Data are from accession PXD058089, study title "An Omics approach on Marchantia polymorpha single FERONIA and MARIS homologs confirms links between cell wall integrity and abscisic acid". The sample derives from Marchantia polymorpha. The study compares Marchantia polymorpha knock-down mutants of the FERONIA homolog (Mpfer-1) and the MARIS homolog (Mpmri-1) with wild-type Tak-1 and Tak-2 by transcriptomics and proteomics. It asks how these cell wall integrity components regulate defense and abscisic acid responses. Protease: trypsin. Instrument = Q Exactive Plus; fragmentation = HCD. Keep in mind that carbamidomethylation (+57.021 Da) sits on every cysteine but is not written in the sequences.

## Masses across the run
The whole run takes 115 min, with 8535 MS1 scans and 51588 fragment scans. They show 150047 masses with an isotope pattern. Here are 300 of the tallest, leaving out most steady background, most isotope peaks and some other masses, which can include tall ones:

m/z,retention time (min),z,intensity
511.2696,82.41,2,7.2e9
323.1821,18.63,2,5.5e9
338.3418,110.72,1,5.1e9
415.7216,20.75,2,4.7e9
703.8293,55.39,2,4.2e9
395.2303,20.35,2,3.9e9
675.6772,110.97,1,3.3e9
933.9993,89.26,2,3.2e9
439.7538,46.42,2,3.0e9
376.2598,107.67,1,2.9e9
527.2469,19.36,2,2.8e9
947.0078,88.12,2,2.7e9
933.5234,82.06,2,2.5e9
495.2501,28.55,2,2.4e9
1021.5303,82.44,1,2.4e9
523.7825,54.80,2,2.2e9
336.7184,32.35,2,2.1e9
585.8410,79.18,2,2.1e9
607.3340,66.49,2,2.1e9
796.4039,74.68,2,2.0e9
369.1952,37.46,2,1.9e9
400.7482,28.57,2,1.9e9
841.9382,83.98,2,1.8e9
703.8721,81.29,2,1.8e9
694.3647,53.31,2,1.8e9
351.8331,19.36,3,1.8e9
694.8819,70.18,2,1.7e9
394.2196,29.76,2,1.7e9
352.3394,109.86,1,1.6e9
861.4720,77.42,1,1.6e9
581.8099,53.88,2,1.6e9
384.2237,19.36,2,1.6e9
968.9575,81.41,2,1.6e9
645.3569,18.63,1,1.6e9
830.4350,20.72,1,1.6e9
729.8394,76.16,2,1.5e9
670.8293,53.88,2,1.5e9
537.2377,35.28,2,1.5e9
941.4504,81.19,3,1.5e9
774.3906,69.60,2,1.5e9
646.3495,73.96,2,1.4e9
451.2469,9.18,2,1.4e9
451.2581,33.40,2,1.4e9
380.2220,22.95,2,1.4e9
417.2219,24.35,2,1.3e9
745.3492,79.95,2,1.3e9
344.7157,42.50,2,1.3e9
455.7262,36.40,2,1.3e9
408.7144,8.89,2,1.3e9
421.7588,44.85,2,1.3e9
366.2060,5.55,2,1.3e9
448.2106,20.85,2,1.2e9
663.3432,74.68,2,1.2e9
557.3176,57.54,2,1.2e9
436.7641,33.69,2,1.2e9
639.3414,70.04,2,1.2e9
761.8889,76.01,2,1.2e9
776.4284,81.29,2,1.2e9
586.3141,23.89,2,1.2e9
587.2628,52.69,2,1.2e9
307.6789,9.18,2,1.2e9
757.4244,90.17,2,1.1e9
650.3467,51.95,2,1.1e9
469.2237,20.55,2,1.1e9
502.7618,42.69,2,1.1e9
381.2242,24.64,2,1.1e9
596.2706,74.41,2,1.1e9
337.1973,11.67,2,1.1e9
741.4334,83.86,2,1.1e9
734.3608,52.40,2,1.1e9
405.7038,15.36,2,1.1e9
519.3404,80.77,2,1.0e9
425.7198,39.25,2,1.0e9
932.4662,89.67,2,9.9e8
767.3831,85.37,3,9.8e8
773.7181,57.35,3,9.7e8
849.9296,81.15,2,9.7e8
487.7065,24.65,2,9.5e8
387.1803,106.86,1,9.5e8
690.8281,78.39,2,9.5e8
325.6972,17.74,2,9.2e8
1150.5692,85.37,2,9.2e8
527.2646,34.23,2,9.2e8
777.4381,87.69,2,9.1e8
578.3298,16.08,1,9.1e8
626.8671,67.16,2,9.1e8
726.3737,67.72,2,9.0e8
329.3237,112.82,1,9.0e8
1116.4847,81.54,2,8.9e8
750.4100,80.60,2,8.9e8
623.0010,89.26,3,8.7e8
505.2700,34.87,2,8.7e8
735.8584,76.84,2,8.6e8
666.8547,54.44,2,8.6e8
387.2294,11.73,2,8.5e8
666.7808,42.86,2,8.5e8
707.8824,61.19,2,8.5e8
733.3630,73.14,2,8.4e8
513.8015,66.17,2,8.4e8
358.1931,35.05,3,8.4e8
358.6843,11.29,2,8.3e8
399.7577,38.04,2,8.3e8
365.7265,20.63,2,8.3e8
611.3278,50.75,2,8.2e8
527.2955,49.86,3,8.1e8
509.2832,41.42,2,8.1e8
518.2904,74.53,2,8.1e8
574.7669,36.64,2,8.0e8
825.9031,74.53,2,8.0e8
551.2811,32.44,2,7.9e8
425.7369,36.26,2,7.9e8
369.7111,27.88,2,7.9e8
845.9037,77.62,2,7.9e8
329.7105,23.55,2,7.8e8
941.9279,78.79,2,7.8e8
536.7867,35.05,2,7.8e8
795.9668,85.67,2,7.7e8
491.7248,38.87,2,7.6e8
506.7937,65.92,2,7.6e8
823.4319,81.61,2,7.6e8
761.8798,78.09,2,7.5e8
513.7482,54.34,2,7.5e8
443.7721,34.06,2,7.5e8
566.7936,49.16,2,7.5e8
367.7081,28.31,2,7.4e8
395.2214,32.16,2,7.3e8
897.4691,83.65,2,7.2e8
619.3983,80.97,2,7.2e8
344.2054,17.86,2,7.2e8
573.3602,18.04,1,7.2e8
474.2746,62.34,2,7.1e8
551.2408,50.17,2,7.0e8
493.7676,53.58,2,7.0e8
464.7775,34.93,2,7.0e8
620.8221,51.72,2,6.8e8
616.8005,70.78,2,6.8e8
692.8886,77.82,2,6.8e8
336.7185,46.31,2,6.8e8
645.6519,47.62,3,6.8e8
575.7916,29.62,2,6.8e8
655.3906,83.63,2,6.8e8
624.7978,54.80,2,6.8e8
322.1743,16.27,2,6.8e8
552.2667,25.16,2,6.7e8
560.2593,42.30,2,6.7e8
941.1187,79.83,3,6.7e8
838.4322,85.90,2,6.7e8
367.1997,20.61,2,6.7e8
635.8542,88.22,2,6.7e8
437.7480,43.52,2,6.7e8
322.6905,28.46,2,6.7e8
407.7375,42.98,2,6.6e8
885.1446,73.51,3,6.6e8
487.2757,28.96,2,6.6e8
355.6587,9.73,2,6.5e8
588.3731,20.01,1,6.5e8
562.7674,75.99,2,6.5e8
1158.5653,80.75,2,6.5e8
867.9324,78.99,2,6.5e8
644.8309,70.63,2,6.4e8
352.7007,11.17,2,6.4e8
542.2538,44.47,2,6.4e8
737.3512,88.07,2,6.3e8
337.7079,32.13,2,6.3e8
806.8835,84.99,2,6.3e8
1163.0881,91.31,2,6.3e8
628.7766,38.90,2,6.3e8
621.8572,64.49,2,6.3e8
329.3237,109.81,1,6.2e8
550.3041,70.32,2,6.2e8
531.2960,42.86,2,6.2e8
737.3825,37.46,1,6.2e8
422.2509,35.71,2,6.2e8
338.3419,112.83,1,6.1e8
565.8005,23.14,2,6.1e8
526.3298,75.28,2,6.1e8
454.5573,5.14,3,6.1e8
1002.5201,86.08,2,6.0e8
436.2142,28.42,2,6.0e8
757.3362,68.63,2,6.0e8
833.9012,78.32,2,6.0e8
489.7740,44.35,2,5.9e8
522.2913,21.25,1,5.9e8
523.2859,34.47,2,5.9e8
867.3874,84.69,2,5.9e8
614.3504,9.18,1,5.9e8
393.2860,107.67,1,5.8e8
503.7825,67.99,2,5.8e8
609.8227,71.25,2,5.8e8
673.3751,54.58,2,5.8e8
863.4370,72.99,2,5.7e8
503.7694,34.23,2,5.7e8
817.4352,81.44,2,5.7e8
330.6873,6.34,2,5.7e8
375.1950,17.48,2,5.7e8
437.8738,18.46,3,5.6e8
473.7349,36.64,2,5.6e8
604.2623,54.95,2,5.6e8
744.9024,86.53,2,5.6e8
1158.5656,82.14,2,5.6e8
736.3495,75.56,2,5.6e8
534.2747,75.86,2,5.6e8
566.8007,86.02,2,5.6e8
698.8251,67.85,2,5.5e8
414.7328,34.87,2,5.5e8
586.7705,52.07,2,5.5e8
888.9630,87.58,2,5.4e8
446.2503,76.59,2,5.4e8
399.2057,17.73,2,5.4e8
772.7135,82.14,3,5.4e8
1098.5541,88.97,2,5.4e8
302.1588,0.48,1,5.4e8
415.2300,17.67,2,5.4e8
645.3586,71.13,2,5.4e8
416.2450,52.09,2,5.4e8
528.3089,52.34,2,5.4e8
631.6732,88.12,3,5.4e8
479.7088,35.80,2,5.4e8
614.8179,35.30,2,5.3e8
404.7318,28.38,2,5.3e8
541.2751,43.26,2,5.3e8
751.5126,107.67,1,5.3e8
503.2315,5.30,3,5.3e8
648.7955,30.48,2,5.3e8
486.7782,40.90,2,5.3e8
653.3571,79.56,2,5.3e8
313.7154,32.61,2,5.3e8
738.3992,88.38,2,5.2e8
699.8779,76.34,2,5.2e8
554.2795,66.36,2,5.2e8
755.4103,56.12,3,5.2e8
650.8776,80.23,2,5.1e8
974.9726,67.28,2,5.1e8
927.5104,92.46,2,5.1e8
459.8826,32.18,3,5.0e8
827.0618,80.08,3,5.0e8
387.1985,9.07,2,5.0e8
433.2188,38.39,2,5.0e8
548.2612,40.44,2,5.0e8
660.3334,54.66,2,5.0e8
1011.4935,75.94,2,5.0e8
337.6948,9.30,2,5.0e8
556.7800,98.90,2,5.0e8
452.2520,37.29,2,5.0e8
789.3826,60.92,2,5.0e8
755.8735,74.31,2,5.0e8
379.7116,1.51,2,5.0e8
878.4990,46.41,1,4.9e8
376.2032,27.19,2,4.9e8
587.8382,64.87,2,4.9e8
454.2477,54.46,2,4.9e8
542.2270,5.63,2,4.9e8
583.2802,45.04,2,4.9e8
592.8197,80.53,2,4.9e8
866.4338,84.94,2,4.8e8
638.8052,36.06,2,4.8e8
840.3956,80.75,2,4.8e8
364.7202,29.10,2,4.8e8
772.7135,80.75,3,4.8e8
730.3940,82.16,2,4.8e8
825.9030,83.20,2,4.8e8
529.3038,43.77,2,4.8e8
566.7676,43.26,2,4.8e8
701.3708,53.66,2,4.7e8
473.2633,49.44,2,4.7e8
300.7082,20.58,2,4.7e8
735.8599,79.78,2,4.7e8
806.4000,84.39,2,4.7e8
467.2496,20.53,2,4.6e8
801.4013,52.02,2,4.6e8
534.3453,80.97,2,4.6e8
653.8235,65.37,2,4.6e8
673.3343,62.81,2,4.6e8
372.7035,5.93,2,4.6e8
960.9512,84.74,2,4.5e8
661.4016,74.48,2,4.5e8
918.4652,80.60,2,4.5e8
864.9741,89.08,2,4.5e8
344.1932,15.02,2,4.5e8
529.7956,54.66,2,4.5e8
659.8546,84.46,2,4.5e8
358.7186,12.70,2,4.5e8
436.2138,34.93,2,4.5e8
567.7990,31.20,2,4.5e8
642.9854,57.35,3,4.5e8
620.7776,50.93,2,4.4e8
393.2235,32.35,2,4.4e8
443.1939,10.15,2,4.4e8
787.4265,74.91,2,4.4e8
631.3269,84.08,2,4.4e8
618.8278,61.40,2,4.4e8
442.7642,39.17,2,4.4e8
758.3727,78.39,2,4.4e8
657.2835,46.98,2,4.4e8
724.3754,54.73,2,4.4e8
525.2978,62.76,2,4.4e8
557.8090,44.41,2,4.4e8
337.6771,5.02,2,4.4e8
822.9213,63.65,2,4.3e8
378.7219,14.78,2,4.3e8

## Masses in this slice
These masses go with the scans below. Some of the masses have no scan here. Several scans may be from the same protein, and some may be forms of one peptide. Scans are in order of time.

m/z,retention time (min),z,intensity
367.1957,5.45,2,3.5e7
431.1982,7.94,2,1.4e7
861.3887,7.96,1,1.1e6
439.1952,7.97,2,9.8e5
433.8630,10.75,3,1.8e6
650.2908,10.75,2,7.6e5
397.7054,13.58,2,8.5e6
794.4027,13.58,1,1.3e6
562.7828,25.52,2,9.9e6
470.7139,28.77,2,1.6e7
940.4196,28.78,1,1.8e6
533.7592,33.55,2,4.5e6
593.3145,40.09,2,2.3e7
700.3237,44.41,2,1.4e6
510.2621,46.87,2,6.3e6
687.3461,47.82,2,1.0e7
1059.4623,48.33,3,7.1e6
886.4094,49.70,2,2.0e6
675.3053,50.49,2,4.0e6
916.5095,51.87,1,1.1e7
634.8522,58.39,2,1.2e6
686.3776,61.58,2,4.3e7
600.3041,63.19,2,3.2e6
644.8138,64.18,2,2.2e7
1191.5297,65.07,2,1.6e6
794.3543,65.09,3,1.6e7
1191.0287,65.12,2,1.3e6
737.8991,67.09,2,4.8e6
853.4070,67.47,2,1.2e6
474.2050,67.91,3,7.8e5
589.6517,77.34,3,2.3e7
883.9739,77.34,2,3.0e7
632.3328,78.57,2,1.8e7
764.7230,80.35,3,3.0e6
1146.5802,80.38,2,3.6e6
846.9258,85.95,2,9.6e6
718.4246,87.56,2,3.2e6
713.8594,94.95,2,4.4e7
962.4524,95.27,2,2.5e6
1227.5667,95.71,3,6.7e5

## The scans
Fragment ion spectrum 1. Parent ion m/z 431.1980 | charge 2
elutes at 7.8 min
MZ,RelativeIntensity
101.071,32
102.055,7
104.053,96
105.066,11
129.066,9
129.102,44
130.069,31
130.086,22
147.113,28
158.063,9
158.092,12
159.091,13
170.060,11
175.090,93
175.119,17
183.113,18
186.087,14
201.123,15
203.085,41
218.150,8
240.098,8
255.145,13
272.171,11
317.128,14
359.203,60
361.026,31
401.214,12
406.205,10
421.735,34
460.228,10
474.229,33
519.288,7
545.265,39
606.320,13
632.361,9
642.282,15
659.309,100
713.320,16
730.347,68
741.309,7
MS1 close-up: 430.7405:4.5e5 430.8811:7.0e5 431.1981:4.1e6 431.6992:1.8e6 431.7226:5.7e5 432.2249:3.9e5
Peak identities: 104.053 Imm-M | 158.092 y1-NH3 | 175.090 a2 | 175.119 y1 | 186.087 AN internal | 203.085 b2 | 255.145 y2-NH3 | 272.171 y2 | 317.128 b3 | 359.203 y3 | 474.229 y4 | 545.265 y5 | 642.282 y6-NH3 | 659.309 y6 | 713.320 y7-NH3 | 730.347 y7
Ranking:
* MANADSPR (0.99)

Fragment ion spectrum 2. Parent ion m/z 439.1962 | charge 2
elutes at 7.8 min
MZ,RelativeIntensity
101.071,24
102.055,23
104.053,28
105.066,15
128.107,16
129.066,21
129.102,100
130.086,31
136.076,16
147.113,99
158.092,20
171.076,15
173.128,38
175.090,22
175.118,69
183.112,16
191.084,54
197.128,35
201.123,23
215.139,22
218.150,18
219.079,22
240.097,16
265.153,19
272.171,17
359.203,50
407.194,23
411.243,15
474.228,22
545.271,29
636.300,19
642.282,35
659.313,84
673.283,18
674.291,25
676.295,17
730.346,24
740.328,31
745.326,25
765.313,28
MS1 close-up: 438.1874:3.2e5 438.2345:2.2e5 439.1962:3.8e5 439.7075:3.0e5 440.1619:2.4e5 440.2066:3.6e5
Against scan 1, the neutral mass is about 16.00 Da heavier. Recurring here: scan 1's y1, y2, y3, y4, y5, y6 and y7. Moved by the same mass: scan 1's b2 to 219.079.
Peak identities: 104.053 Imm-M | 158.092 y1-NH3 | 175.118 y1 | 191.084 a2 | 219.079 b2 | 272.171 y2 | 359.203 y3 | 407.194 prec-CH4SO²⁺ | 474.228 y4 | 545.271 y5 | 642.282 y6-NH3 | 659.313 y6 | 730.346 y7
Ranking:
* M[Oxidation]ANADSPR (0.99)

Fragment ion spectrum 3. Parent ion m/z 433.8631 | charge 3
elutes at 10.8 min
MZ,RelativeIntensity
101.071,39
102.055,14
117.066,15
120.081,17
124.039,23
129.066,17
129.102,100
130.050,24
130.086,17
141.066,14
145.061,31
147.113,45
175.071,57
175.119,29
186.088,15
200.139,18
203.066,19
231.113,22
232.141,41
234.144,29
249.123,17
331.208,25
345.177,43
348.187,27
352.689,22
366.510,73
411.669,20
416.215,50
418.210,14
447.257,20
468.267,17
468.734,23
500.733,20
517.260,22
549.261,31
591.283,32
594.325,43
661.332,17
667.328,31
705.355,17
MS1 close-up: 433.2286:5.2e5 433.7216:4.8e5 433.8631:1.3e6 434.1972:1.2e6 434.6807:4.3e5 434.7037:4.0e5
Peak identities: 101.071 Imm-Q | 102.055 Imm-E | 175.071 a2 | 175.119 y1 | 203.066 b2 | 232.141 y2 | 331.208 y3 | 366.510 y9³⁺ | 418.210 y7-H2O²⁺ | 468.267 y4 | 468.734 y8-CH4SO²⁺ | 500.733 y8²⁺ | 517.260 y9-CH4SO²⁺ | 549.261 y9²⁺
Ranking:
* DSPM[Oxidation]EQQHVGR (0.99)

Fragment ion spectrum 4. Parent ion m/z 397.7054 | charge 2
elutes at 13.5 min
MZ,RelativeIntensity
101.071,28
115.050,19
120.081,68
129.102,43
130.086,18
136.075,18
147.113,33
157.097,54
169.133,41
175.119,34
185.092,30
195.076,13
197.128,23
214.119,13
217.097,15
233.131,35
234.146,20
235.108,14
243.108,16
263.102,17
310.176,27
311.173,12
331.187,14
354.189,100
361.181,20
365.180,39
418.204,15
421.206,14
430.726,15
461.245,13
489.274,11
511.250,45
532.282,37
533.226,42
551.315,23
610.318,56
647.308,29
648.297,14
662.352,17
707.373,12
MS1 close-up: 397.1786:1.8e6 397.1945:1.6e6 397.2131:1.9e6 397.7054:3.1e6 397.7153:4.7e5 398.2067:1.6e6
Peak identities: 129.102 y1-H2O | 130.086 y1-NH3 | 136.075 Imm-Y | 147.113 y1 | 157.097 a2 | 185.092 b2 | 234.146 y2 | 311.173 PVN internal | 354.189 y6²⁺ | 511.250 y4 | 610.318 y5 | 648.297 b6 | 707.373 y6
Ranking:
* SPVNYSK (0.99)

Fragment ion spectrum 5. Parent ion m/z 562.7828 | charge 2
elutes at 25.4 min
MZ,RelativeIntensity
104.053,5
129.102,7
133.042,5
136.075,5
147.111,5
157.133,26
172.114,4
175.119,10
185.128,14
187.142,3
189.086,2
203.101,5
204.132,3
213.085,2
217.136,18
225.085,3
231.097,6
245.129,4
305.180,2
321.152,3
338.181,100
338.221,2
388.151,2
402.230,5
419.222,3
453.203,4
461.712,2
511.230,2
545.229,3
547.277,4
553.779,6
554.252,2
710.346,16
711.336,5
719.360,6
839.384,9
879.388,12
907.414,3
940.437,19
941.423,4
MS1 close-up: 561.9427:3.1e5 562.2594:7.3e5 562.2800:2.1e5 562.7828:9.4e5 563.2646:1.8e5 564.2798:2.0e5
Peak identities: 129.102 y1-H2O | 136.075 Imm-Y | 147.111 y1 | 157.133 a2 | 185.128 b2 | 204.132 y2 | 305.180 y3 | 419.222 y4 | 461.712 y8-H2O²⁺ | 547.277 y5 | 553.779 prec-H2O²⁺ | 710.346 y6 | 839.384 y7 | 940.437 y8
Ranking:
* ALTEYQNTGK (0.99)

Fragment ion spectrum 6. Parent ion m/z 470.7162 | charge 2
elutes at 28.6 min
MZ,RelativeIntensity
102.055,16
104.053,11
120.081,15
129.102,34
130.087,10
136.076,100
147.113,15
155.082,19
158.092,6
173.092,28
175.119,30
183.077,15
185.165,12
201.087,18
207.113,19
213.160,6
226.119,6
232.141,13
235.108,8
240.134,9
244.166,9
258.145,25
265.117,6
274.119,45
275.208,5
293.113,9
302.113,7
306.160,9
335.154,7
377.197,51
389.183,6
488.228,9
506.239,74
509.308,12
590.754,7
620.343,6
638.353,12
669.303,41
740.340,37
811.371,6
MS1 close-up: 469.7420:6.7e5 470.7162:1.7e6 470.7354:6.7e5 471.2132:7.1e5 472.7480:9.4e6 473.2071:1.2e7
Peak identities: 102.055 a1 | 104.053 Imm-M | 136.076 Imm-Y | 158.092 y1-NH3 | 173.092 a2 | 175.119 y1 | 183.077 b2-H2O | 201.087 b2 | 207.113 AY-CO internal | 235.108 AY internal | 265.117 YE-CO internal | 293.113 YE internal | 306.160 y2 | 335.154 y5²⁺ | 377.197 y3 | 488.228 y4-H2O | 506.239 y4 | 669.303 y5 | 740.340 y6 | 811.371 y7
Ranking:
* EAAYEAMR (0.90)

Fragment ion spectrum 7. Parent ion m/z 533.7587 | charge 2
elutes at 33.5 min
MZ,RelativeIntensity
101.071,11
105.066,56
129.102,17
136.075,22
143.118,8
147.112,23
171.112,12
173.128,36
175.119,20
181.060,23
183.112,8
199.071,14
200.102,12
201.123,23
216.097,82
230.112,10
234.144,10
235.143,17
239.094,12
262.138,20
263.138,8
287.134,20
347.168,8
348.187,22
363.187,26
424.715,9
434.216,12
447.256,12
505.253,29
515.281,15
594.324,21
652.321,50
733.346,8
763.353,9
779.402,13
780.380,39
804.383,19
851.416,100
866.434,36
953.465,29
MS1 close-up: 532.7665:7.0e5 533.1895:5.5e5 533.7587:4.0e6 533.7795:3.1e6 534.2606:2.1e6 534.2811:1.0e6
Peak identities: 136.075 Imm-Y | 175.119 y1 | 235.143 a2 | 263.138 b2 | 347.168 y3 | 733.346 y7 | 804.383 y8
Ranking:
* VYAGTLDDGR (0.90)
Probable co-eluting peptide: LSSGQFVNSK, 2+, precursor 533.78. Ions: 147.112 y1 | 201.123 b2 | 234.144 y2 | 348.187 y3 | 447.256 y4 | 594.324 y5 | 779.402 y7 | 866.434 y8 | 953.465 y9

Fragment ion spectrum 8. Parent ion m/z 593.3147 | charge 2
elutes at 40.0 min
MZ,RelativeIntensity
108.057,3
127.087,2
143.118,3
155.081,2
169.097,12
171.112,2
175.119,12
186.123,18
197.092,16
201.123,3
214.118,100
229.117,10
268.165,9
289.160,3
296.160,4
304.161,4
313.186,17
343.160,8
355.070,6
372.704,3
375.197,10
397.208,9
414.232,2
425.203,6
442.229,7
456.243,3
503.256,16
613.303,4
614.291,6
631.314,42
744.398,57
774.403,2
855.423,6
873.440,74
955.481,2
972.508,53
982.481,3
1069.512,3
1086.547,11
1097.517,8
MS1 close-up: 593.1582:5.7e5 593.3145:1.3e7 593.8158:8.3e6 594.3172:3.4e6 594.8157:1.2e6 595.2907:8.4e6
Peak identities: 175.119 y1 | 186.123 a2 | 197.092 b2-NH3 | 201.123 VE-CO internal | 214.118 b2 | 229.117 VE internal | 296.160 b3-NH3 | 304.161 y2 | 313.186 b3 | 343.160 NVE internal | 372.704 y6²⁺ | 375.197 y3 | 414.232 a4 | 425.203 b4-NH3 | 442.229 b4 | 456.243 NVEI internal | 503.256 y4 | 613.303 y5-H2O | 614.291 y5-NH3 | 631.314 y5 | 744.398 y6 | 855.423 y7-H2O | 873.440 y7 | 955.481 y8-NH3 | 972.508 y8 | 1086.547 y9
Ranking:
* VNVEIQQAER (0.99)

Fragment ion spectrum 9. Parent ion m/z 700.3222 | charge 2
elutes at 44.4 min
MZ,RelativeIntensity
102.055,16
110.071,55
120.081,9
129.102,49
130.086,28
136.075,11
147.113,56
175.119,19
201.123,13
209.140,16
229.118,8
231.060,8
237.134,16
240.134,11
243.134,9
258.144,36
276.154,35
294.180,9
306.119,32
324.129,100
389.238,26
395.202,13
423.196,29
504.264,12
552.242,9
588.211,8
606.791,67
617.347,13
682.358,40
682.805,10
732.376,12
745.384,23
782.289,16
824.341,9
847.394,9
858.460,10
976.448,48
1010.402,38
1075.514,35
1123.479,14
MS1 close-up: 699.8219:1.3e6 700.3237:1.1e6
Peak identities: 102.055 Imm-E | 110.071 Imm-H | 129.102 y1-H2O | 130.086 y1-NH3 | 147.113 y1 | 201.123 VE-CO internal | 209.140 HV-CO internal | 229.118 VE internal | 231.060 DD internal | 237.134 HV internal | 243.134 IE internal | 258.144 y2-H2O | 276.154 y2 | 306.119 b3-H2O | 324.129 b3 | 389.238 y3 | 395.202 a4 | 423.196 b4 | 504.264 y4 | 552.242 b5 | 606.791 y10²⁺ | 617.347 y5 | 732.376 y6 | 782.289 b7 | 847.394 y7 | 976.448 y8 | 1010.402 b9 | 1075.514 y9 | 1123.479 b10
Ranking:
* GEHVEDDLDIEK with an M+1 precursor (0.99)

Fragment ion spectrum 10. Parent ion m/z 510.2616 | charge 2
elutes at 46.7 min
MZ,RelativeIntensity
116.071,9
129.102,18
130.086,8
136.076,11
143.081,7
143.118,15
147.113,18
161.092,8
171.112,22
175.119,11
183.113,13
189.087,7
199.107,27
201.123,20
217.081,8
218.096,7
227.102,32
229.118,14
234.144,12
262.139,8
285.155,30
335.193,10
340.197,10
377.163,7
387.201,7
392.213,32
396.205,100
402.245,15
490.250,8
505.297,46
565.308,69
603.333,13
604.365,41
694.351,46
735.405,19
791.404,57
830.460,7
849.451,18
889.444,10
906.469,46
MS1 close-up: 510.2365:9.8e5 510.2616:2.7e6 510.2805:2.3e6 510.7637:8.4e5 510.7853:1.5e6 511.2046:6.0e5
Peak identities: 136.076 Imm-Y | 175.119 y1 | 199.107 PE-CO internal | 201.123 a2 | 227.102 PE internal | 229.118 b2 | 387.201 y6-H2O²⁺ | 396.205 y6²⁺ | 402.245 y3 | 565.308 y4 | 694.351 y5 | 791.404 y6
Ranking:
* LDPEYLNR (0.90)
Probable co-eluting peptide: LGNMVLGTSK, 2+, precursor 510.28. Ions: 147.113 y1 | 171.112 b2 | 234.144 y2 | 285.155 b3 | 335.193 y3 | 392.213 y4 | 505.297 y5 | 604.365 y6 | 735.405 y7 | 849.451 y8 | 906.469 y9

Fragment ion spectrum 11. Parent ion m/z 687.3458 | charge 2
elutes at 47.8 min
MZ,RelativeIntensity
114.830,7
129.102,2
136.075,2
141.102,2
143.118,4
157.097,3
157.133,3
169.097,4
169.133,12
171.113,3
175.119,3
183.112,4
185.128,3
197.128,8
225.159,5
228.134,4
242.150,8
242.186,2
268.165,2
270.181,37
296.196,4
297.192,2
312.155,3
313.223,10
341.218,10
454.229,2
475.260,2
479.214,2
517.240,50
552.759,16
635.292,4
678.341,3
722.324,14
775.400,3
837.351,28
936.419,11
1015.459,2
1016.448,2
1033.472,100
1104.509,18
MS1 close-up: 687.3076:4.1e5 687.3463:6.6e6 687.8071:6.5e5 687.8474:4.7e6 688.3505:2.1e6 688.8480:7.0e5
Peak identities: 129.102 a2 | 141.102 AP-CO internal | 143.118 GI-CO internal | 157.097 b2 | 157.133 IA-CO internal | 169.097 AP internal | 169.133 PV-CO internal | 171.113 GI internal | 175.119 y1 | 185.128 IA internal | 197.128 PV internal | 242.150 GIA internal | 242.186 a3 | 268.165 APV internal | 270.181 b3 | 312.155 PVD internal | 313.223 a4 | 341.218 b4 | 475.260 y4 | 517.240 y9²⁺ | 552.759 y10²⁺ | 635.292 y5 | 678.341 prec-H2O²⁺ | 722.324 y6 | 837.351 y7 | 936.419 y8 | 1015.459 y9-H2O | 1016.448 y9-NH3 | 1033.472 y9 | 1104.509 y10
Ranking:
* VGIAPVDSCSNVR (0.99)

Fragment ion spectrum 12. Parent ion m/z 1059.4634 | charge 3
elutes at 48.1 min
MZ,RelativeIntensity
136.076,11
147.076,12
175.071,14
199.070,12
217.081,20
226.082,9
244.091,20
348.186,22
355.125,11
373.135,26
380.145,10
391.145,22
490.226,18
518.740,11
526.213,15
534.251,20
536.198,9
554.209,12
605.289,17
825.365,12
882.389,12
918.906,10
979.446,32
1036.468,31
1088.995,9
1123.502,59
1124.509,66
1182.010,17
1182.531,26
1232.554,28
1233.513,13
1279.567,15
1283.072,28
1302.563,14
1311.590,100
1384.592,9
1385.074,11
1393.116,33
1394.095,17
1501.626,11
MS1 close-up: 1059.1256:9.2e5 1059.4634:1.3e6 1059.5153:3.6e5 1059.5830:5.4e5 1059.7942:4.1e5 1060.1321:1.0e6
Peak identities: 136.076 Imm-Y | 147.076 a2 | 175.071 b2 | 199.070 SE-H2O internal | 217.081 SE internal | 244.091 b3-H2O | 348.186 y4 | 373.135 b4-H2O | 380.145 SEY internal | 391.145 b4 | 490.226 y11²⁺ | 518.740 y12²⁺ | 526.213 a5 | 534.251 y6 | 536.198 b5-H2O | 554.209 b5 | 605.289 y7 | 825.365 y9 | 882.389 y10 | 979.446 y11 | 1036.468 y12 | 1088.995 y24²⁺ | 1123.502 y13 | 1124.509 y25²⁺ | 1182.010 y26²⁺ | 1232.554 y27²⁺ | 1283.072 y28²⁺ | 1302.563 y29-H2O²⁺ | 1311.590 y29²⁺ | 1384.592 y30-NH3²⁺ | 1393.116 y30²⁺
Ranking:
* SSSEYGTTDANARPSEAGDGVSGPGGYAGEGGSK with an M+1 precursor (0.99)

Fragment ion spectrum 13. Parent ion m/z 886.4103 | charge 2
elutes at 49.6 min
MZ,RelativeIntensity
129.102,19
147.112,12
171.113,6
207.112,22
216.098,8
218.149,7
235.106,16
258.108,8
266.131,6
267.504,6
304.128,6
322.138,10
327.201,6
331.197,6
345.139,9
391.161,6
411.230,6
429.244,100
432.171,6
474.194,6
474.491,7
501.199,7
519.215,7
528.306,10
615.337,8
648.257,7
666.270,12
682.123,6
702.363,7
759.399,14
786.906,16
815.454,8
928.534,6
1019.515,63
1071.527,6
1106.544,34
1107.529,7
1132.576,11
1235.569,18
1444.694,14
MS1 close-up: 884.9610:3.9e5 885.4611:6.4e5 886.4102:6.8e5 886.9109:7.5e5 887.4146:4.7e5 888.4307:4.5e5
Peak identities: 129.102 y1-H2O | 147.112 y1 | 207.112 a2 | 216.098 SQ internal | 218.149 y2 | 235.106 b2 | 258.108 QE internal | 304.128 b3-H2O | 322.138 b3 | 345.139 SQE internal | 391.161 b4-H2O | 411.230 y4-H2O | 429.244 y4 | 432.171 SSQE internal | 519.215 b5-H2O | 528.306 y5 | 615.337 y6 | 648.257 b6-H2O | 666.270 b6 | 759.399 y8 | 1019.515 y10 | 1106.544 y11 | 1235.569 y12
Ranking:
* SFSSQESPYGSSVPNAK (0.99)

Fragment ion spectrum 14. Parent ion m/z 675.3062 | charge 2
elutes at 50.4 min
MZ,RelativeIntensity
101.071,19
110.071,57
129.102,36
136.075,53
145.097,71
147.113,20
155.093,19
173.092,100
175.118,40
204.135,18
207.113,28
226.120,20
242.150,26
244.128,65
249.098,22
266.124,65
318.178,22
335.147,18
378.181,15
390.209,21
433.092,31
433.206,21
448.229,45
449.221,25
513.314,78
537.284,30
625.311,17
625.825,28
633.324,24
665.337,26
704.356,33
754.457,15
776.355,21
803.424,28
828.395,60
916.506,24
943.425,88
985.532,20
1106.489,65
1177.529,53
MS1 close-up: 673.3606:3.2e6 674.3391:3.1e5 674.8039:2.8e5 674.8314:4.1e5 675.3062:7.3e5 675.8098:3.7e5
Peak identities: 101.071 Imm-Q | 136.075 Imm-Y | 145.097 a2 | 173.092 b2 | 175.118 y1 | 226.120 b3-H2O | 244.128 b3 | 390.209 y3 | 665.337 y5 | 828.395 y6 | 943.425 y7 | 1106.489 y8 | 1177.529 y9
Ranking:
* TAAYDYQFSQR (0.90)

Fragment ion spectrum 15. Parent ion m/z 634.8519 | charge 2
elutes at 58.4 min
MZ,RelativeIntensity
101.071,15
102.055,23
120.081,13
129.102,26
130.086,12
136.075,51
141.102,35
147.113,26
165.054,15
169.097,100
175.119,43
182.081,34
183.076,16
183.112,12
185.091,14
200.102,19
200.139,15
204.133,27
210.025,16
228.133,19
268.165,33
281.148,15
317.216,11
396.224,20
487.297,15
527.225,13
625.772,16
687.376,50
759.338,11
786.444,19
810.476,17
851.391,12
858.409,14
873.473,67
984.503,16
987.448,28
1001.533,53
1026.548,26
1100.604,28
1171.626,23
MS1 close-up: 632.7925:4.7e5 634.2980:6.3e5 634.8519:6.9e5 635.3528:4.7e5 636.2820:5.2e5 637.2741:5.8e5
Peak identities: 101.071 Imm-Q | 102.055 Imm-E | 141.102 a2 | 169.097 b2 | 175.119 y1 | 200.139 VQ-CO internal | 228.133 VQ internal | 268.165 b3 | 396.224 b4 | 487.297 y4 | 687.376 y6 | 786.444 y7 | 873.473 y8 | 984.503 y9-NH3 | 1001.533 y9 | 1100.604 y10
Ranking:
* PAVQSVAEAIQR (0.99)

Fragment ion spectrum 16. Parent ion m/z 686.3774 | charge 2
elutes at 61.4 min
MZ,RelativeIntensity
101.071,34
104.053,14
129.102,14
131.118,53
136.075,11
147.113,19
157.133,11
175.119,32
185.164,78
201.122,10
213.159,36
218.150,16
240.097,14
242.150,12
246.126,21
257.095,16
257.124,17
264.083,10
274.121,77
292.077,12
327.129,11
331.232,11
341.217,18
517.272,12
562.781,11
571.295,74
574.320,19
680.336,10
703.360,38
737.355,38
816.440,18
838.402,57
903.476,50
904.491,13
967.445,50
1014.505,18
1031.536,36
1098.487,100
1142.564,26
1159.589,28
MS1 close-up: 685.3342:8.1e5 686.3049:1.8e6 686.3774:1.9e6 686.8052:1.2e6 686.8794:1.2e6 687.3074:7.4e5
Peak identities: 101.071 Imm-Q | 129.102 y1-H2O | 147.113 y1 | 185.164 a2 | 201.122 y2-NH3 | 213.159 b2 | 218.150 y2 | 242.150 IQ internal | 257.124 QQ internal | 331.232 y3 | 341.217 b3 | 571.295 y10-H2O²⁺ | 574.320 y5 | 703.360 y6 | 816.440 y7 | 903.476 y8 | 1014.505 y9-NH3 | 1031.536 y9 | 1142.564 y10-NH3 | 1159.589 y10
Ranking:
* VIQQSIENELAK (0.99)
Probable co-eluting peptide: LCMETGYNLDR, 2+, precursor 686.31. Ions: 175.119 y1 | 274.121 b2 | 517.272 y4 | 680.336 y5 | 737.355 y6 | 838.402 y7 | 967.445 y8 | 1098.487 y9

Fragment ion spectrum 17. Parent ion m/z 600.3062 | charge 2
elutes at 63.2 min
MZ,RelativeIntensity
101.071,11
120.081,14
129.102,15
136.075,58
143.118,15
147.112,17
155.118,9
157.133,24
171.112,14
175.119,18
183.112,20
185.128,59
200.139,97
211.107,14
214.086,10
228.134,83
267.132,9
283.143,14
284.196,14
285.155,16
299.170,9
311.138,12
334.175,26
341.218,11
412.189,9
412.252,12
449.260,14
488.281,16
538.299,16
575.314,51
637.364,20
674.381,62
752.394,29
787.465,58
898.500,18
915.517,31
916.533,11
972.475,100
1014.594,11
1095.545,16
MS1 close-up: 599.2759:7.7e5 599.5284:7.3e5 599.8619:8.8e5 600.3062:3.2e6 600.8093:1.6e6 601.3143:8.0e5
Peak identities: 136.075 Imm-Y | 143.118 LG-CO internal | 171.112 LG internal | 175.119 y1 | 200.139 a2 | 211.107 b2-NH3 | 228.134 b2 | 285.155 b3 | 334.175 LGY internal | 538.299 y4 | 637.364 y5 | 752.394 y6 | 972.475 y8
Ranking:
* NLGYDVTYVR (0.99)
Probable co-eluting peptide: LAVQLVSGGAGVK, 2+, precursor 599.86. Ions: 147.112 y1 | 185.128 b2 | 284.196 b3 | 412.252 b4 | 488.281 y6 | 575.314 y7 | 674.381 y8 | 787.465 y9 | 1014.594 y11

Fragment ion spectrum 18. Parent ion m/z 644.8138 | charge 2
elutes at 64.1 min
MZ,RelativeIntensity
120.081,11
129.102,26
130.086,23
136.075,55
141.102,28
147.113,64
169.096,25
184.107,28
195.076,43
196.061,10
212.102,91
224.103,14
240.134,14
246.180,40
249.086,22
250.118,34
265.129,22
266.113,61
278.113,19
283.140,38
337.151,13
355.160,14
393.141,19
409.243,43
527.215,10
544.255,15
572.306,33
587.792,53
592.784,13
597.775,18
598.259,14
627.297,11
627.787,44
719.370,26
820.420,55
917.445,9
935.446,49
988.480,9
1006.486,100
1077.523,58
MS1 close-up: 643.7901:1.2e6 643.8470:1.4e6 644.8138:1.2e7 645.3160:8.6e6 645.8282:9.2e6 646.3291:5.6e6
Peak identities: 120.081 Imm-F | 129.102 y1-H2O | 130.086 y1-NH3 | 136.075 Imm-Y | 141.102 PA-CO internal | 147.113 y1 | 169.096 PA internal | 184.107 a2 | 195.076 b2-NH3 | 212.102 b2 | 240.134 PAA internal | 246.180 y2 | 265.129 b3-H2O | 266.113 b3-NH3 | 283.140 b3 | 337.151 b4-NH3 | 355.160 PAAD internal | 409.243 y3 | 527.215 DTFY internal | 572.306 y4 | 587.792 y10²⁺ | 719.370 y5 | 820.420 y6 | 917.445 y7-H2O | 935.446 y7 | 988.480 y8-H2O | 1006.486 y8 | 1077.523 y9
Ranking:
* NPAADTFYYVK (0.99)

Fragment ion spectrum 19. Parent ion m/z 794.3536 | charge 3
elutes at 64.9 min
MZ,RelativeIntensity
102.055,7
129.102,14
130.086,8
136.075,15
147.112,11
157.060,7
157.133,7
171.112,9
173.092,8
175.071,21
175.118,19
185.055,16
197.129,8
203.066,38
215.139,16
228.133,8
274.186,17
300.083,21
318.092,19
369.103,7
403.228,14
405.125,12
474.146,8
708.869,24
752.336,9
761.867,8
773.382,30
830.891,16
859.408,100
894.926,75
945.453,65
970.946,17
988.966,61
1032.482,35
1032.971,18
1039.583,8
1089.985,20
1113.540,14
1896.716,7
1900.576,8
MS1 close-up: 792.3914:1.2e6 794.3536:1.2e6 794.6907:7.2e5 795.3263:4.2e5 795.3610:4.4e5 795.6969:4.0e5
Peak identities: 102.055 Imm-E | 171.112 GL internal | 173.092 TA internal | 175.071 a2 | 175.118 y1 | 185.055 b2-H2O | 203.066 b2 | 274.186 y2 | 300.083 b3-H2O | 318.092 b3 | 403.228 y3 | 405.125 b4 | 474.146 b5-H2O | 708.869 y12²⁺ | 773.382 y13²⁺ | 830.891 y14²⁺ | 859.408 y15²⁺ | 894.926 y16²⁺ | 945.453 y8 | 988.966 y18²⁺ | 1032.482 y19²⁺ | 1089.985 y20²⁺ | 1113.540 y10
Ranking:
* DSDSSTAGDEFRPAGLQEDEVR (0.99)

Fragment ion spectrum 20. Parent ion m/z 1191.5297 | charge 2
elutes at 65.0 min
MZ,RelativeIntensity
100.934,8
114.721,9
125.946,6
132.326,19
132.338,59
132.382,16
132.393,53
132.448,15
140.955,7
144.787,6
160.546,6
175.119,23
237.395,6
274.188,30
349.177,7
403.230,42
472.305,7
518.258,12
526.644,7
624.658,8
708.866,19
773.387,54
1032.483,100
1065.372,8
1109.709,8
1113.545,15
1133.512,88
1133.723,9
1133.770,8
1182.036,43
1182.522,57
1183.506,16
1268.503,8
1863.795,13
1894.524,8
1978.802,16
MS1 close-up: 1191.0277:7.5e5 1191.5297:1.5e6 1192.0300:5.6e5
Peak identities: 175.119 y1 | 274.188 y2 | 403.230 y3 | 518.258 y4 | 708.866 y12²⁺ | 773.387 y13²⁺ | 1032.483 y19²⁺ | 1113.545 y10 | 1133.512 y21²⁺ | 1182.036 prec-H2O²⁺ | 1182.522 prec-NH3²⁺ | 1268.503 b12 | 1863.795 b18 | 1978.802 b19
Ranking:
* DSDSSTAGDEFRPAGLQEDEVR with an M+1 precursor (0.90)

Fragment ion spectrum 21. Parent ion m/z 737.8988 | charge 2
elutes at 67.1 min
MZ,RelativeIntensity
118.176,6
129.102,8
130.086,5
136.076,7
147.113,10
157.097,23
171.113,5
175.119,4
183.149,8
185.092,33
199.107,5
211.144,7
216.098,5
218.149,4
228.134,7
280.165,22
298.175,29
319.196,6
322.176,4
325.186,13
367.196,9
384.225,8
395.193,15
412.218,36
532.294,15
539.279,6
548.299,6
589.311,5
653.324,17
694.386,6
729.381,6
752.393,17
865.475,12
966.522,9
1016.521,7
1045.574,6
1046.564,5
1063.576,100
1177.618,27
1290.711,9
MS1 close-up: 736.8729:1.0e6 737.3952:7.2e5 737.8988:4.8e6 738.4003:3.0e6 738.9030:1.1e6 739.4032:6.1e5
Peak identities: 129.102 y1-H2O | 130.086 y1-NH3 | 136.076 Imm-Y | 147.113 y1 | 157.097 a2 | 171.113 PT-CO internal | 183.149 PL-CO internal | 185.092 b2 | 199.107 PT internal | 211.144 PL internal | 218.149 y2 | 228.134 LN internal | 280.165 b3-H2O | 298.175 b3 | 319.196 y3 | 325.186 PLN internal | 384.225 a4 | 395.193 b4-NH3 | 412.218 b4 | 532.294 y10²⁺ | 539.279 y5 | 589.311 y11²⁺ | 653.324 y6 | 694.386 y13²⁺ | 729.381 prec-NH3²⁺ | 752.393 y7 | 865.475 y8 | 966.522 y9 | 1045.574 y10-H2O | 1063.576 y10 | 1177.618 y11 | 1290.711 y12
Ranking:
* SPLNPTLVNGYTAK (0.99)

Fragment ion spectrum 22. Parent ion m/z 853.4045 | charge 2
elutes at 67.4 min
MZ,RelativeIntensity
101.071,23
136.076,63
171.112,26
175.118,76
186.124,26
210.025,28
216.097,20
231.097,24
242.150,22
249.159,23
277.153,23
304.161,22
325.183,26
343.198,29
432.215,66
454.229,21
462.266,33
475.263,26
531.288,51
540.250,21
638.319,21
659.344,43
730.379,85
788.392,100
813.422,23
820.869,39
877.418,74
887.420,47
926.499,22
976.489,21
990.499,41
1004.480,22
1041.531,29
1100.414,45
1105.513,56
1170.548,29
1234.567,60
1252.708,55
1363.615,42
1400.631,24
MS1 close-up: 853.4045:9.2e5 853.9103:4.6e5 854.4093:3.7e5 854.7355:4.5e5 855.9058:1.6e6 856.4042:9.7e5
Peak identities: 101.071 a2 | 171.112 GL internal | 175.118 y1 | 231.097 TE internal | 242.150 b3 | 304.161 y2 | 325.183 b4-H2O | 343.198 b4 | 432.215 y3 | 454.229 b5-H2O | 531.288 y4 | 659.344 y5 | 730.379 y6 | 813.422 y7-CH4SO | 877.418 y7 | 926.499 y8-CH4SO | 990.499 y8 | 1041.531 y9-CH4SO | 1105.513 y9 | 1234.567 y10 | 1363.615 y11
Ranking:
* AGLTEEDLM[Oxidation]AQVQER (0.99)

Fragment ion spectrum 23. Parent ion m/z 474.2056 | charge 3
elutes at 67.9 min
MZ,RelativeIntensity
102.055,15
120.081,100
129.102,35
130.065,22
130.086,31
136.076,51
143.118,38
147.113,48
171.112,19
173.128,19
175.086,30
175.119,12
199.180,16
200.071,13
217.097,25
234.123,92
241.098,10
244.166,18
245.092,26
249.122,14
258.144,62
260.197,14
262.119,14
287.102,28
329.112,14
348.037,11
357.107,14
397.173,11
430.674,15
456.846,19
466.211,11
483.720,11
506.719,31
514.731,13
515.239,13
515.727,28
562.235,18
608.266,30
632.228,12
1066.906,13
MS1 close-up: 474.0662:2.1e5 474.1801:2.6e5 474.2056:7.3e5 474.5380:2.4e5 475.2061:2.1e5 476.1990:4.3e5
Peak identities: -
Ranking: no confident match

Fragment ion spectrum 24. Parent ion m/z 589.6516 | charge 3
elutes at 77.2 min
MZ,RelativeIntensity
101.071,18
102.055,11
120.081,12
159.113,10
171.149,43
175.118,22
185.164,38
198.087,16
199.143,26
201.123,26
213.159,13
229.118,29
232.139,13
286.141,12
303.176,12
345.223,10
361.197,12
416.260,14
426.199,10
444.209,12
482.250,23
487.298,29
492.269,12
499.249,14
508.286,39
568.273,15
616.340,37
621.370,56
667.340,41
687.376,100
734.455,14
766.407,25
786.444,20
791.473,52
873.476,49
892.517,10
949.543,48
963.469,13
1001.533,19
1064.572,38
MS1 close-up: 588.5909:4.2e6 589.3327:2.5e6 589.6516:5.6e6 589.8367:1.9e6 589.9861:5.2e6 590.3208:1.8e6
Against scan 15, this peptide measures about 498.24 Da heavier. Shared peaks include that scan's y1, y4, y6, y7, y8 and y9. Shifted by that mass: that scan's b2 to 667.340 (b7 here), b3 to 766.407 (b8 here).
Peak identities: 101.071 Imm-Q | 102.055 Imm-E | 171.149 a2 | 175.118 y1 | 199.143 b2 | 303.176 y2 | 416.260 y3 | 487.298 y4 | 492.269 y9-H2O²⁺ | 499.249 b5 | 616.340 y5 | 667.340 b7 | 687.376 y6 | 766.407 b8 | 786.444 y7 | 873.476 y8 | 1001.533 y9
Ranking:
* VVGQDPAVQSVAEAIQR (0.99)

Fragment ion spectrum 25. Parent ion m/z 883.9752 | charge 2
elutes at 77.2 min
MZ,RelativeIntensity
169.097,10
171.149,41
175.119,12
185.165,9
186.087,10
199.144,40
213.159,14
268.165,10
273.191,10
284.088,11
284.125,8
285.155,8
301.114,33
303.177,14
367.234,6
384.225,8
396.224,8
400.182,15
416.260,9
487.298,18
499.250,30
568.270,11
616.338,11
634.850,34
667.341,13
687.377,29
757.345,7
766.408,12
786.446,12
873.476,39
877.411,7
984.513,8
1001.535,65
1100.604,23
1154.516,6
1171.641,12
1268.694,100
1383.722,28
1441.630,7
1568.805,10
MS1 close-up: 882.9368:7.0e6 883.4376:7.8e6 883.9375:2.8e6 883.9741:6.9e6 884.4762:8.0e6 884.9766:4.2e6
The same neutral mass as scan 24, at another charge and at about the same time. The peaks in common include that scan's y2, y3, y4, y5, y6, y7, y8 and y9.
Peak identities: 169.097 PA internal | 171.149 a2 | 175.119 y1 | 186.087 GQ internal | 199.144 b2 | 268.165 PAV internal | 284.125 DPA internal | 285.155 VGQ internal | 301.114 GQD internal | 303.177 y2 | 384.225 b4 | 396.224 PAVQ internal | 400.182 VGQD internal | 416.260 y3 | 487.298 y4 | 499.250 b5 | 616.338 y5 | 634.850 y12²⁺ | 667.341 b7 | 687.377 y6 | 766.408 b8 | 786.446 y7 | 873.476 y8 | 984.513 y9-NH3 | 1001.535 y9 | 1100.604 y10 | 1171.641 y11 | 1268.694 y12 | 1383.722 y13 | 1568.805 y15
Ranking:
* VVGQDPAVQSVAEAIQR (0.99)

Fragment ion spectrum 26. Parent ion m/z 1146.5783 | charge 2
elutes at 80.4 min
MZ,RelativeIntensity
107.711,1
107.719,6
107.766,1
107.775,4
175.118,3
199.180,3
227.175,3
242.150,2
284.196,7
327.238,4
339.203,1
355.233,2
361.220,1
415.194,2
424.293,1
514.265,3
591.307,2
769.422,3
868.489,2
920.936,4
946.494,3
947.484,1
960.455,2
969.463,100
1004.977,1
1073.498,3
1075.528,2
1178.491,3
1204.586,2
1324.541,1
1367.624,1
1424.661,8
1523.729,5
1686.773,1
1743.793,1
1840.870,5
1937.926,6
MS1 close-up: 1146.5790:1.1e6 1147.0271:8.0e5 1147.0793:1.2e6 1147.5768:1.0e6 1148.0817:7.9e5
Peak identities: 175.118 y1 | 199.180 a2 | 227.175 b2 | 242.150 QL internal | 284.196 b3 | 327.238 a4 | 339.203 IGAP internal | 355.233 b4 | 361.220 y3 | 415.194 PPGY internal | 514.265 PPGYV internal | 591.307 y5 | 769.422 b8 | 868.489 b9 | 920.936 y17²⁺ | 946.494 y9 | 960.455 y18-H2O²⁺ | 969.463 y18²⁺ | 1004.977 y19²⁺ | 1075.528 y10 | 1204.586 y11 | 1367.624 y12 | 1424.661 y13 | 1523.729 y14 | 1686.773 y15 | 1840.870 y17 | 1937.926 y18
Ranking:
* LIGAPPGYVGYEEGGQLTESVR (0.99)

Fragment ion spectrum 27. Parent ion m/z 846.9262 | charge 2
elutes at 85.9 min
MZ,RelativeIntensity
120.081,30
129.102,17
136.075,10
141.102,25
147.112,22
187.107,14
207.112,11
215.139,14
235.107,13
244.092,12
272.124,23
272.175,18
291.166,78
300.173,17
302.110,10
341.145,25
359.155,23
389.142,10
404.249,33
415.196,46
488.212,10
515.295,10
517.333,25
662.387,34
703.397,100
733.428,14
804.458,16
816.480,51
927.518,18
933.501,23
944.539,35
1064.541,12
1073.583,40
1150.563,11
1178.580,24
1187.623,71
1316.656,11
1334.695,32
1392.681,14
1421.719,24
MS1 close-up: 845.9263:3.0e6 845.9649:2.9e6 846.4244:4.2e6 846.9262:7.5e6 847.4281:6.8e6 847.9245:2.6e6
Peak identities: 120.081 Imm-F | 129.102 y1-H2O | 147.112 y1 | 187.107 VS internal | 207.112 SF-CO internal | 235.107 SF internal | 244.092 NE internal | 272.124 b3 | 291.166 y3 | 341.145 b4-H2O | 359.155 b4 | 404.249 y4 | 488.212 b5-H2O | 517.333 y5 | 703.397 y7 | 816.480 y8 | 927.518 y9-NH3 | 944.539 y9 | 1073.583 y10 | 1187.623 y11 | 1334.695 y12 | 1421.719 y13
Ranking:
* GDVSFNEQIGELIGSK (0.99)

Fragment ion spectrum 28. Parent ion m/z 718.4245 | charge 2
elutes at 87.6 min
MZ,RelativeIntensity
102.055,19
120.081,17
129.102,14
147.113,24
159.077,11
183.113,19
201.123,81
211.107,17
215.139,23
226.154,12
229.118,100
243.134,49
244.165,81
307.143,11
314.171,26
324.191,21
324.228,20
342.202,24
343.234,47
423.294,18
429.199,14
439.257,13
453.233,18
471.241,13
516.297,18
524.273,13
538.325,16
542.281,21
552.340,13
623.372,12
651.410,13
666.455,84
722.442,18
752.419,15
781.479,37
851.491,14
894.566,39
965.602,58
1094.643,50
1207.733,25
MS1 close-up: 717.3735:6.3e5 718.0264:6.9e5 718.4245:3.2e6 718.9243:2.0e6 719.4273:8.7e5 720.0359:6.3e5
Peak identities: 102.055 a1 | 129.102 y1-H2O | 147.113 y1 | 201.123 a2 | 211.107 b2-H2O | 215.139 IE-CO internal | 226.154 y2-H2O | 229.118 b2 | 243.134 IE internal | 244.165 y2 | 314.171 IEA internal | 324.191 b3-H2O | 324.228 PLI internal | 342.202 b3 | 343.234 y3 | 423.294 PLIV internal | 429.199 EALD internal | 439.257 LDPL internal | 453.233 b4-H2O | 471.241 b4 | 524.273 b5-H2O | 542.281 b5 | 666.455 y6 | 781.479 y7 | 894.566 y8 | 965.602 y9 | 1094.643 y10 | 1207.733 y11
Ranking:
* EVIEALDPLIVPK (0.99)

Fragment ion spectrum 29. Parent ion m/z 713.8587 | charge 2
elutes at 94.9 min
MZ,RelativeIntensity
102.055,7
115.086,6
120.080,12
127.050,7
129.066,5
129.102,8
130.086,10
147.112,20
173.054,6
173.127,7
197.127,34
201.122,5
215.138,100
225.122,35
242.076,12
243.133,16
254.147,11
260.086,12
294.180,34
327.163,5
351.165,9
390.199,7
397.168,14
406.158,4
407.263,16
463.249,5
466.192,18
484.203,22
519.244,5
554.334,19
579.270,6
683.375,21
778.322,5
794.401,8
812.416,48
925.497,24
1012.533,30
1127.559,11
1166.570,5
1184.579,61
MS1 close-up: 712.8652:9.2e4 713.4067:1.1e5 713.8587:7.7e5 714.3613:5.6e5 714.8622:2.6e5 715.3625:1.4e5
Peak identities: -
Ranking: no reliable match

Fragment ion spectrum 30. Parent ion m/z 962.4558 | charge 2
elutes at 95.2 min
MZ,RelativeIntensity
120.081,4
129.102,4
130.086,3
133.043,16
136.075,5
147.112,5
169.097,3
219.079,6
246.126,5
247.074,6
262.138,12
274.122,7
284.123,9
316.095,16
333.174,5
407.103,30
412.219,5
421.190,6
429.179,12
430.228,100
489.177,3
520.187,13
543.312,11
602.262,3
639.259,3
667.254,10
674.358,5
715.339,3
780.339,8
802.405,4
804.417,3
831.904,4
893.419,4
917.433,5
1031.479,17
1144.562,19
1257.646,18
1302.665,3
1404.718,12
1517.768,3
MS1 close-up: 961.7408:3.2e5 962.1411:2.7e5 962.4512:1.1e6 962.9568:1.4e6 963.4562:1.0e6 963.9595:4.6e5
Peak identities: 120.081 Imm-F | 129.102 y1-H2O | 130.086 y1-NH3 | 133.043 Imm-C(cam) | 147.112 y1 | 169.097 PA internal | 219.079 a2 | 246.126 CL-CO internal | 247.074 b2 | 262.138 y2 | 274.122 CL internal | 284.123 PAD internal | 333.174 y3 | 407.103 b3 | 412.219 y4-H2O | 421.190 CLF internal | 430.228 y4 | 489.177 NDQM internal | 520.187 b4 | 543.312 y5 | 639.259 a5 | 667.254 b5 | 674.358 y6 | 780.339 b6 | 802.405 y7 | 893.419 b7 | 917.433 y8 | 1031.479 y9 | 1144.562 y10 | 1257.646 y11 | 1404.718 y12
Ranking:
* DMCLFLLNDQMLPADK (0.99)

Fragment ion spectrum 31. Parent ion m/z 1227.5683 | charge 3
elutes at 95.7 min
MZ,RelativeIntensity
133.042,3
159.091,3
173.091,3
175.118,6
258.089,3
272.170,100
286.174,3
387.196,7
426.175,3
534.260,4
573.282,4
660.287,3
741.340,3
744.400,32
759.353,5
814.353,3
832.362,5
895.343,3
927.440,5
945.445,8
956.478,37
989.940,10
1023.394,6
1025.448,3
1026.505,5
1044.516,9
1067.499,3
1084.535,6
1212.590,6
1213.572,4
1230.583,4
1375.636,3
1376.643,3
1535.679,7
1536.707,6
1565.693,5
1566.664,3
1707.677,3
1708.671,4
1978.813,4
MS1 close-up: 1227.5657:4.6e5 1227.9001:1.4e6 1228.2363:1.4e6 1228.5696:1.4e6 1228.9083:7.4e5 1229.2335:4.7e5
Peak identities: 133.042 Imm-C(cam) | 159.091 Imm-W | 173.091 b2 | 175.118 y1 | 258.089 PC internal | 272.170 y2 | 286.174 b3 | 387.196 y3 | 534.260 y4 | 573.282 b6 | 744.400 y6 | 814.353 b9-H2O | 832.362 b9 | 927.440 b10-H2O | 945.445 b10 | 956.478 y8 | 989.940 y16²⁺ | 1025.448 y17²⁺ | 1026.505 b11-H2O | 1044.516 b11 | 1067.499 y9-NH3 | 1084.535 y9 | 1212.590 y10 | 1230.583 b12 | 1375.636 y11 | 1376.643 y11 iso1 | 1535.679 y12
Ranking:
* TAIADTGSDLVWLQCAPCSVCYQQPDPLFDPR (0.99)

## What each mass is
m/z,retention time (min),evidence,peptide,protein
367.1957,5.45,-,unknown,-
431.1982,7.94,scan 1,MANADSPR,Uncharacterized protein (A0A176WK84)
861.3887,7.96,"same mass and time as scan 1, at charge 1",MANADSPR,Uncharacterized protein (A0A176WK84)
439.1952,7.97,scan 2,M[Oxidation]ANADSPR,Uncharacterized protein (A0A176WK84)
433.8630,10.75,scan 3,DSPM[Oxidation]EQQHVGR,Dehydrin (A0AAF6BSE8)
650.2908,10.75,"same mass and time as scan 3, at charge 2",DSPM[Oxidation]EQQHVGR,Dehydrin (A0AAF6BSE8)
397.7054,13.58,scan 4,SPVNYSK,cysteine--tRNA ligase (A0A176WH81)
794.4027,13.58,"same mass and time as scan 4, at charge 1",SPVNYSK,cysteine--tRNA ligase (A0A176WH81)
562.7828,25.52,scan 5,ALTEYQNTGK,Clp R domain-containing protein (A0A176WPN8)
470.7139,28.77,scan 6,EAAYEAMR,Clp R domain-containing protein (A0A176WPN8)
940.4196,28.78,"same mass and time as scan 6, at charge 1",EAAYEAMR,Clp R domain-containing protein (A0A176WPN8)
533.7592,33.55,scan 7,VYAGTLDDGR,non-specific serine/threonine protein kinase (A0AAF6B169)
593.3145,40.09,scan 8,VNVEIQQAER,Clp R domain-containing protein (A0A176WPN8)
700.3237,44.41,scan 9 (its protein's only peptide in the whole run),GEHVEDDLDIEK with an M+1 precursor,AAA+ ATPase domain-containing protein (A0AAF6ALW4) (rests on one peptide)
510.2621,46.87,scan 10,LDPEYLNR,Uncharacterized protein (A0A176WH27)
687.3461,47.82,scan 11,VGIAPVDSCSNVR,Peptidase A1 domain-containing protein (A0AAF6BIZ1)
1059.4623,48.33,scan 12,SSSEYGTTDANARPSEAGDGVSGPGGYAGEGGSK with an M+1 precursor,Dehydrin (A0AAF6BSE8)
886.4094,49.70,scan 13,SFSSQESPYGSSVPNAK,Dehydrin (A0AAF6BSE8)
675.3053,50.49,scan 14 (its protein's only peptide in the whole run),TAAYDYQFSQR,AAA+ ATPase domain-containing protein (A0AAF6ALW4) (rests on one peptide)
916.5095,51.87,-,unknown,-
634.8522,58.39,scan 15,PAVQSVAEAIQR,Clp R domain-containing protein (A0A176WPN8)
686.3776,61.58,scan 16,VIQQSIENELAK,Clp R domain-containing protein (A0A176WPN8)
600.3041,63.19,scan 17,NLGYDVTYVR,cysteine--tRNA ligase (A0A176WH81)
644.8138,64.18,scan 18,NPAADTFYYVK,Peptidase A1 domain-containing protein (A0AAF6BIZ1)
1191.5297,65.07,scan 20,DSDSSTAGDEFRPAGLQEDEVR with an M+1 precursor,Dehydrin (A0AAF6BSE8)
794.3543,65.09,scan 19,DSDSSTAGDEFRPAGLQEDEVR,Dehydrin (A0AAF6BSE8)
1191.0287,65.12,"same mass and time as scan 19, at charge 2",DSDSSTAGDEFRPAGLQEDEVR,Dehydrin (A0AAF6BSE8)
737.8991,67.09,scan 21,SPLNPTLVNGYTAK,Uncharacterized protein (A0A176WK84)
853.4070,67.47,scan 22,AGLTEEDLM[Oxidation]AQVQER,cysteine--tRNA ligase (A0A176WH81)
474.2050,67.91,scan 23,unknown,-
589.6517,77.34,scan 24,VVGQDPAVQSVAEAIQR,Clp R domain-containing protein (A0A176WPN8)
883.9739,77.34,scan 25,VVGQDPAVQSVAEAIQR,Clp R domain-containing protein (A0A176WPN8)
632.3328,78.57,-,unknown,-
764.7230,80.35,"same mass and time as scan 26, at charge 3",LIGAPPGYVGYEEGGQLTESVR,Clp R domain-containing protein (A0A176WPN8)
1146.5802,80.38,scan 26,LIGAPPGYVGYEEGGQLTESVR,Clp R domain-containing protein (A0A176WPN8)
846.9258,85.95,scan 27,GDVSFNEQIGELIGSK,a variant or close relative of Peptidase A1 domain-containing protein (A0AAF6BIZ1)
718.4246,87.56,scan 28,EVIEALDPLIVPK,non-specific serine/threonine protein kinase (A0AAF6B169)
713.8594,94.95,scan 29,unknown,-
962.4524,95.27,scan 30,DMCLFLLNDQMLPADK,Uncharacterized protein (A0A176WH27)
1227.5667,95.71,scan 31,TAIADTGSDLVWLQCAPCSVCYQQPDPLFDPR,Peptidase A1 domain-containing protein (A0AAF6BIZ1)

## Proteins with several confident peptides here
- Scans 1, 2 and 21: 2 peptides of Uncharacterized protein (AXG93_2139s1300, A0A176WK84). These scans cover residues 271-284 and 353-360 of its 547 residues.
- Scans 3, 12, 13, 19 and 20: 4 peptides of Dehydrin (Mp_6g15610, A0AAF6BSE8). These scans cover residues 37-47, 162-195, 230-246 and 318-339 of its 505 residues.
- Scans 4, 17 and 22: 3 peptides of cysteine--tRNA ligase (AXG93_3228s1250, A0A176WH81). These scans cover residues 160-169, 404-410 and 553-567 of its 616 residues.
- Scans 5, 6, 8, 15, 16, 24, 25 and 26: 7 peptides of Clp R domain-containing protein (AXG93_2528s1600, A0A176WPN8). These scans cover residues 588-597, 625-634, 680-696, 756-777, 847-854 and 936-947 of its 1006 residues.
- Scans 7 and 28: 2 peptides of non-specific serine/threonine protein kinase (Mp_3g15720, A0AAF6B169). These scans cover residues 514-523 and 772-784 of its 853 residues.
- Scans 9 and 14: 2 peptides of AAA+ ATPase domain-containing protein (Mp_1g05660, A0AAF6ALW4). These scans cover residues 269-280 and 350-360 of its 401 residues.
- Scans 10 and 30: 2 peptides of Uncharacterized protein (AXG93_2834s1230, A0A176WH27). These scans cover residues 43-58 and 178-185 of its 188 residues.
- Scans 11, 18, 27 and 31: 4 peptides of Peptidase A1 domain-containing protein (Mp_5g16430, A0AAF6BIZ1) or of its close relatives.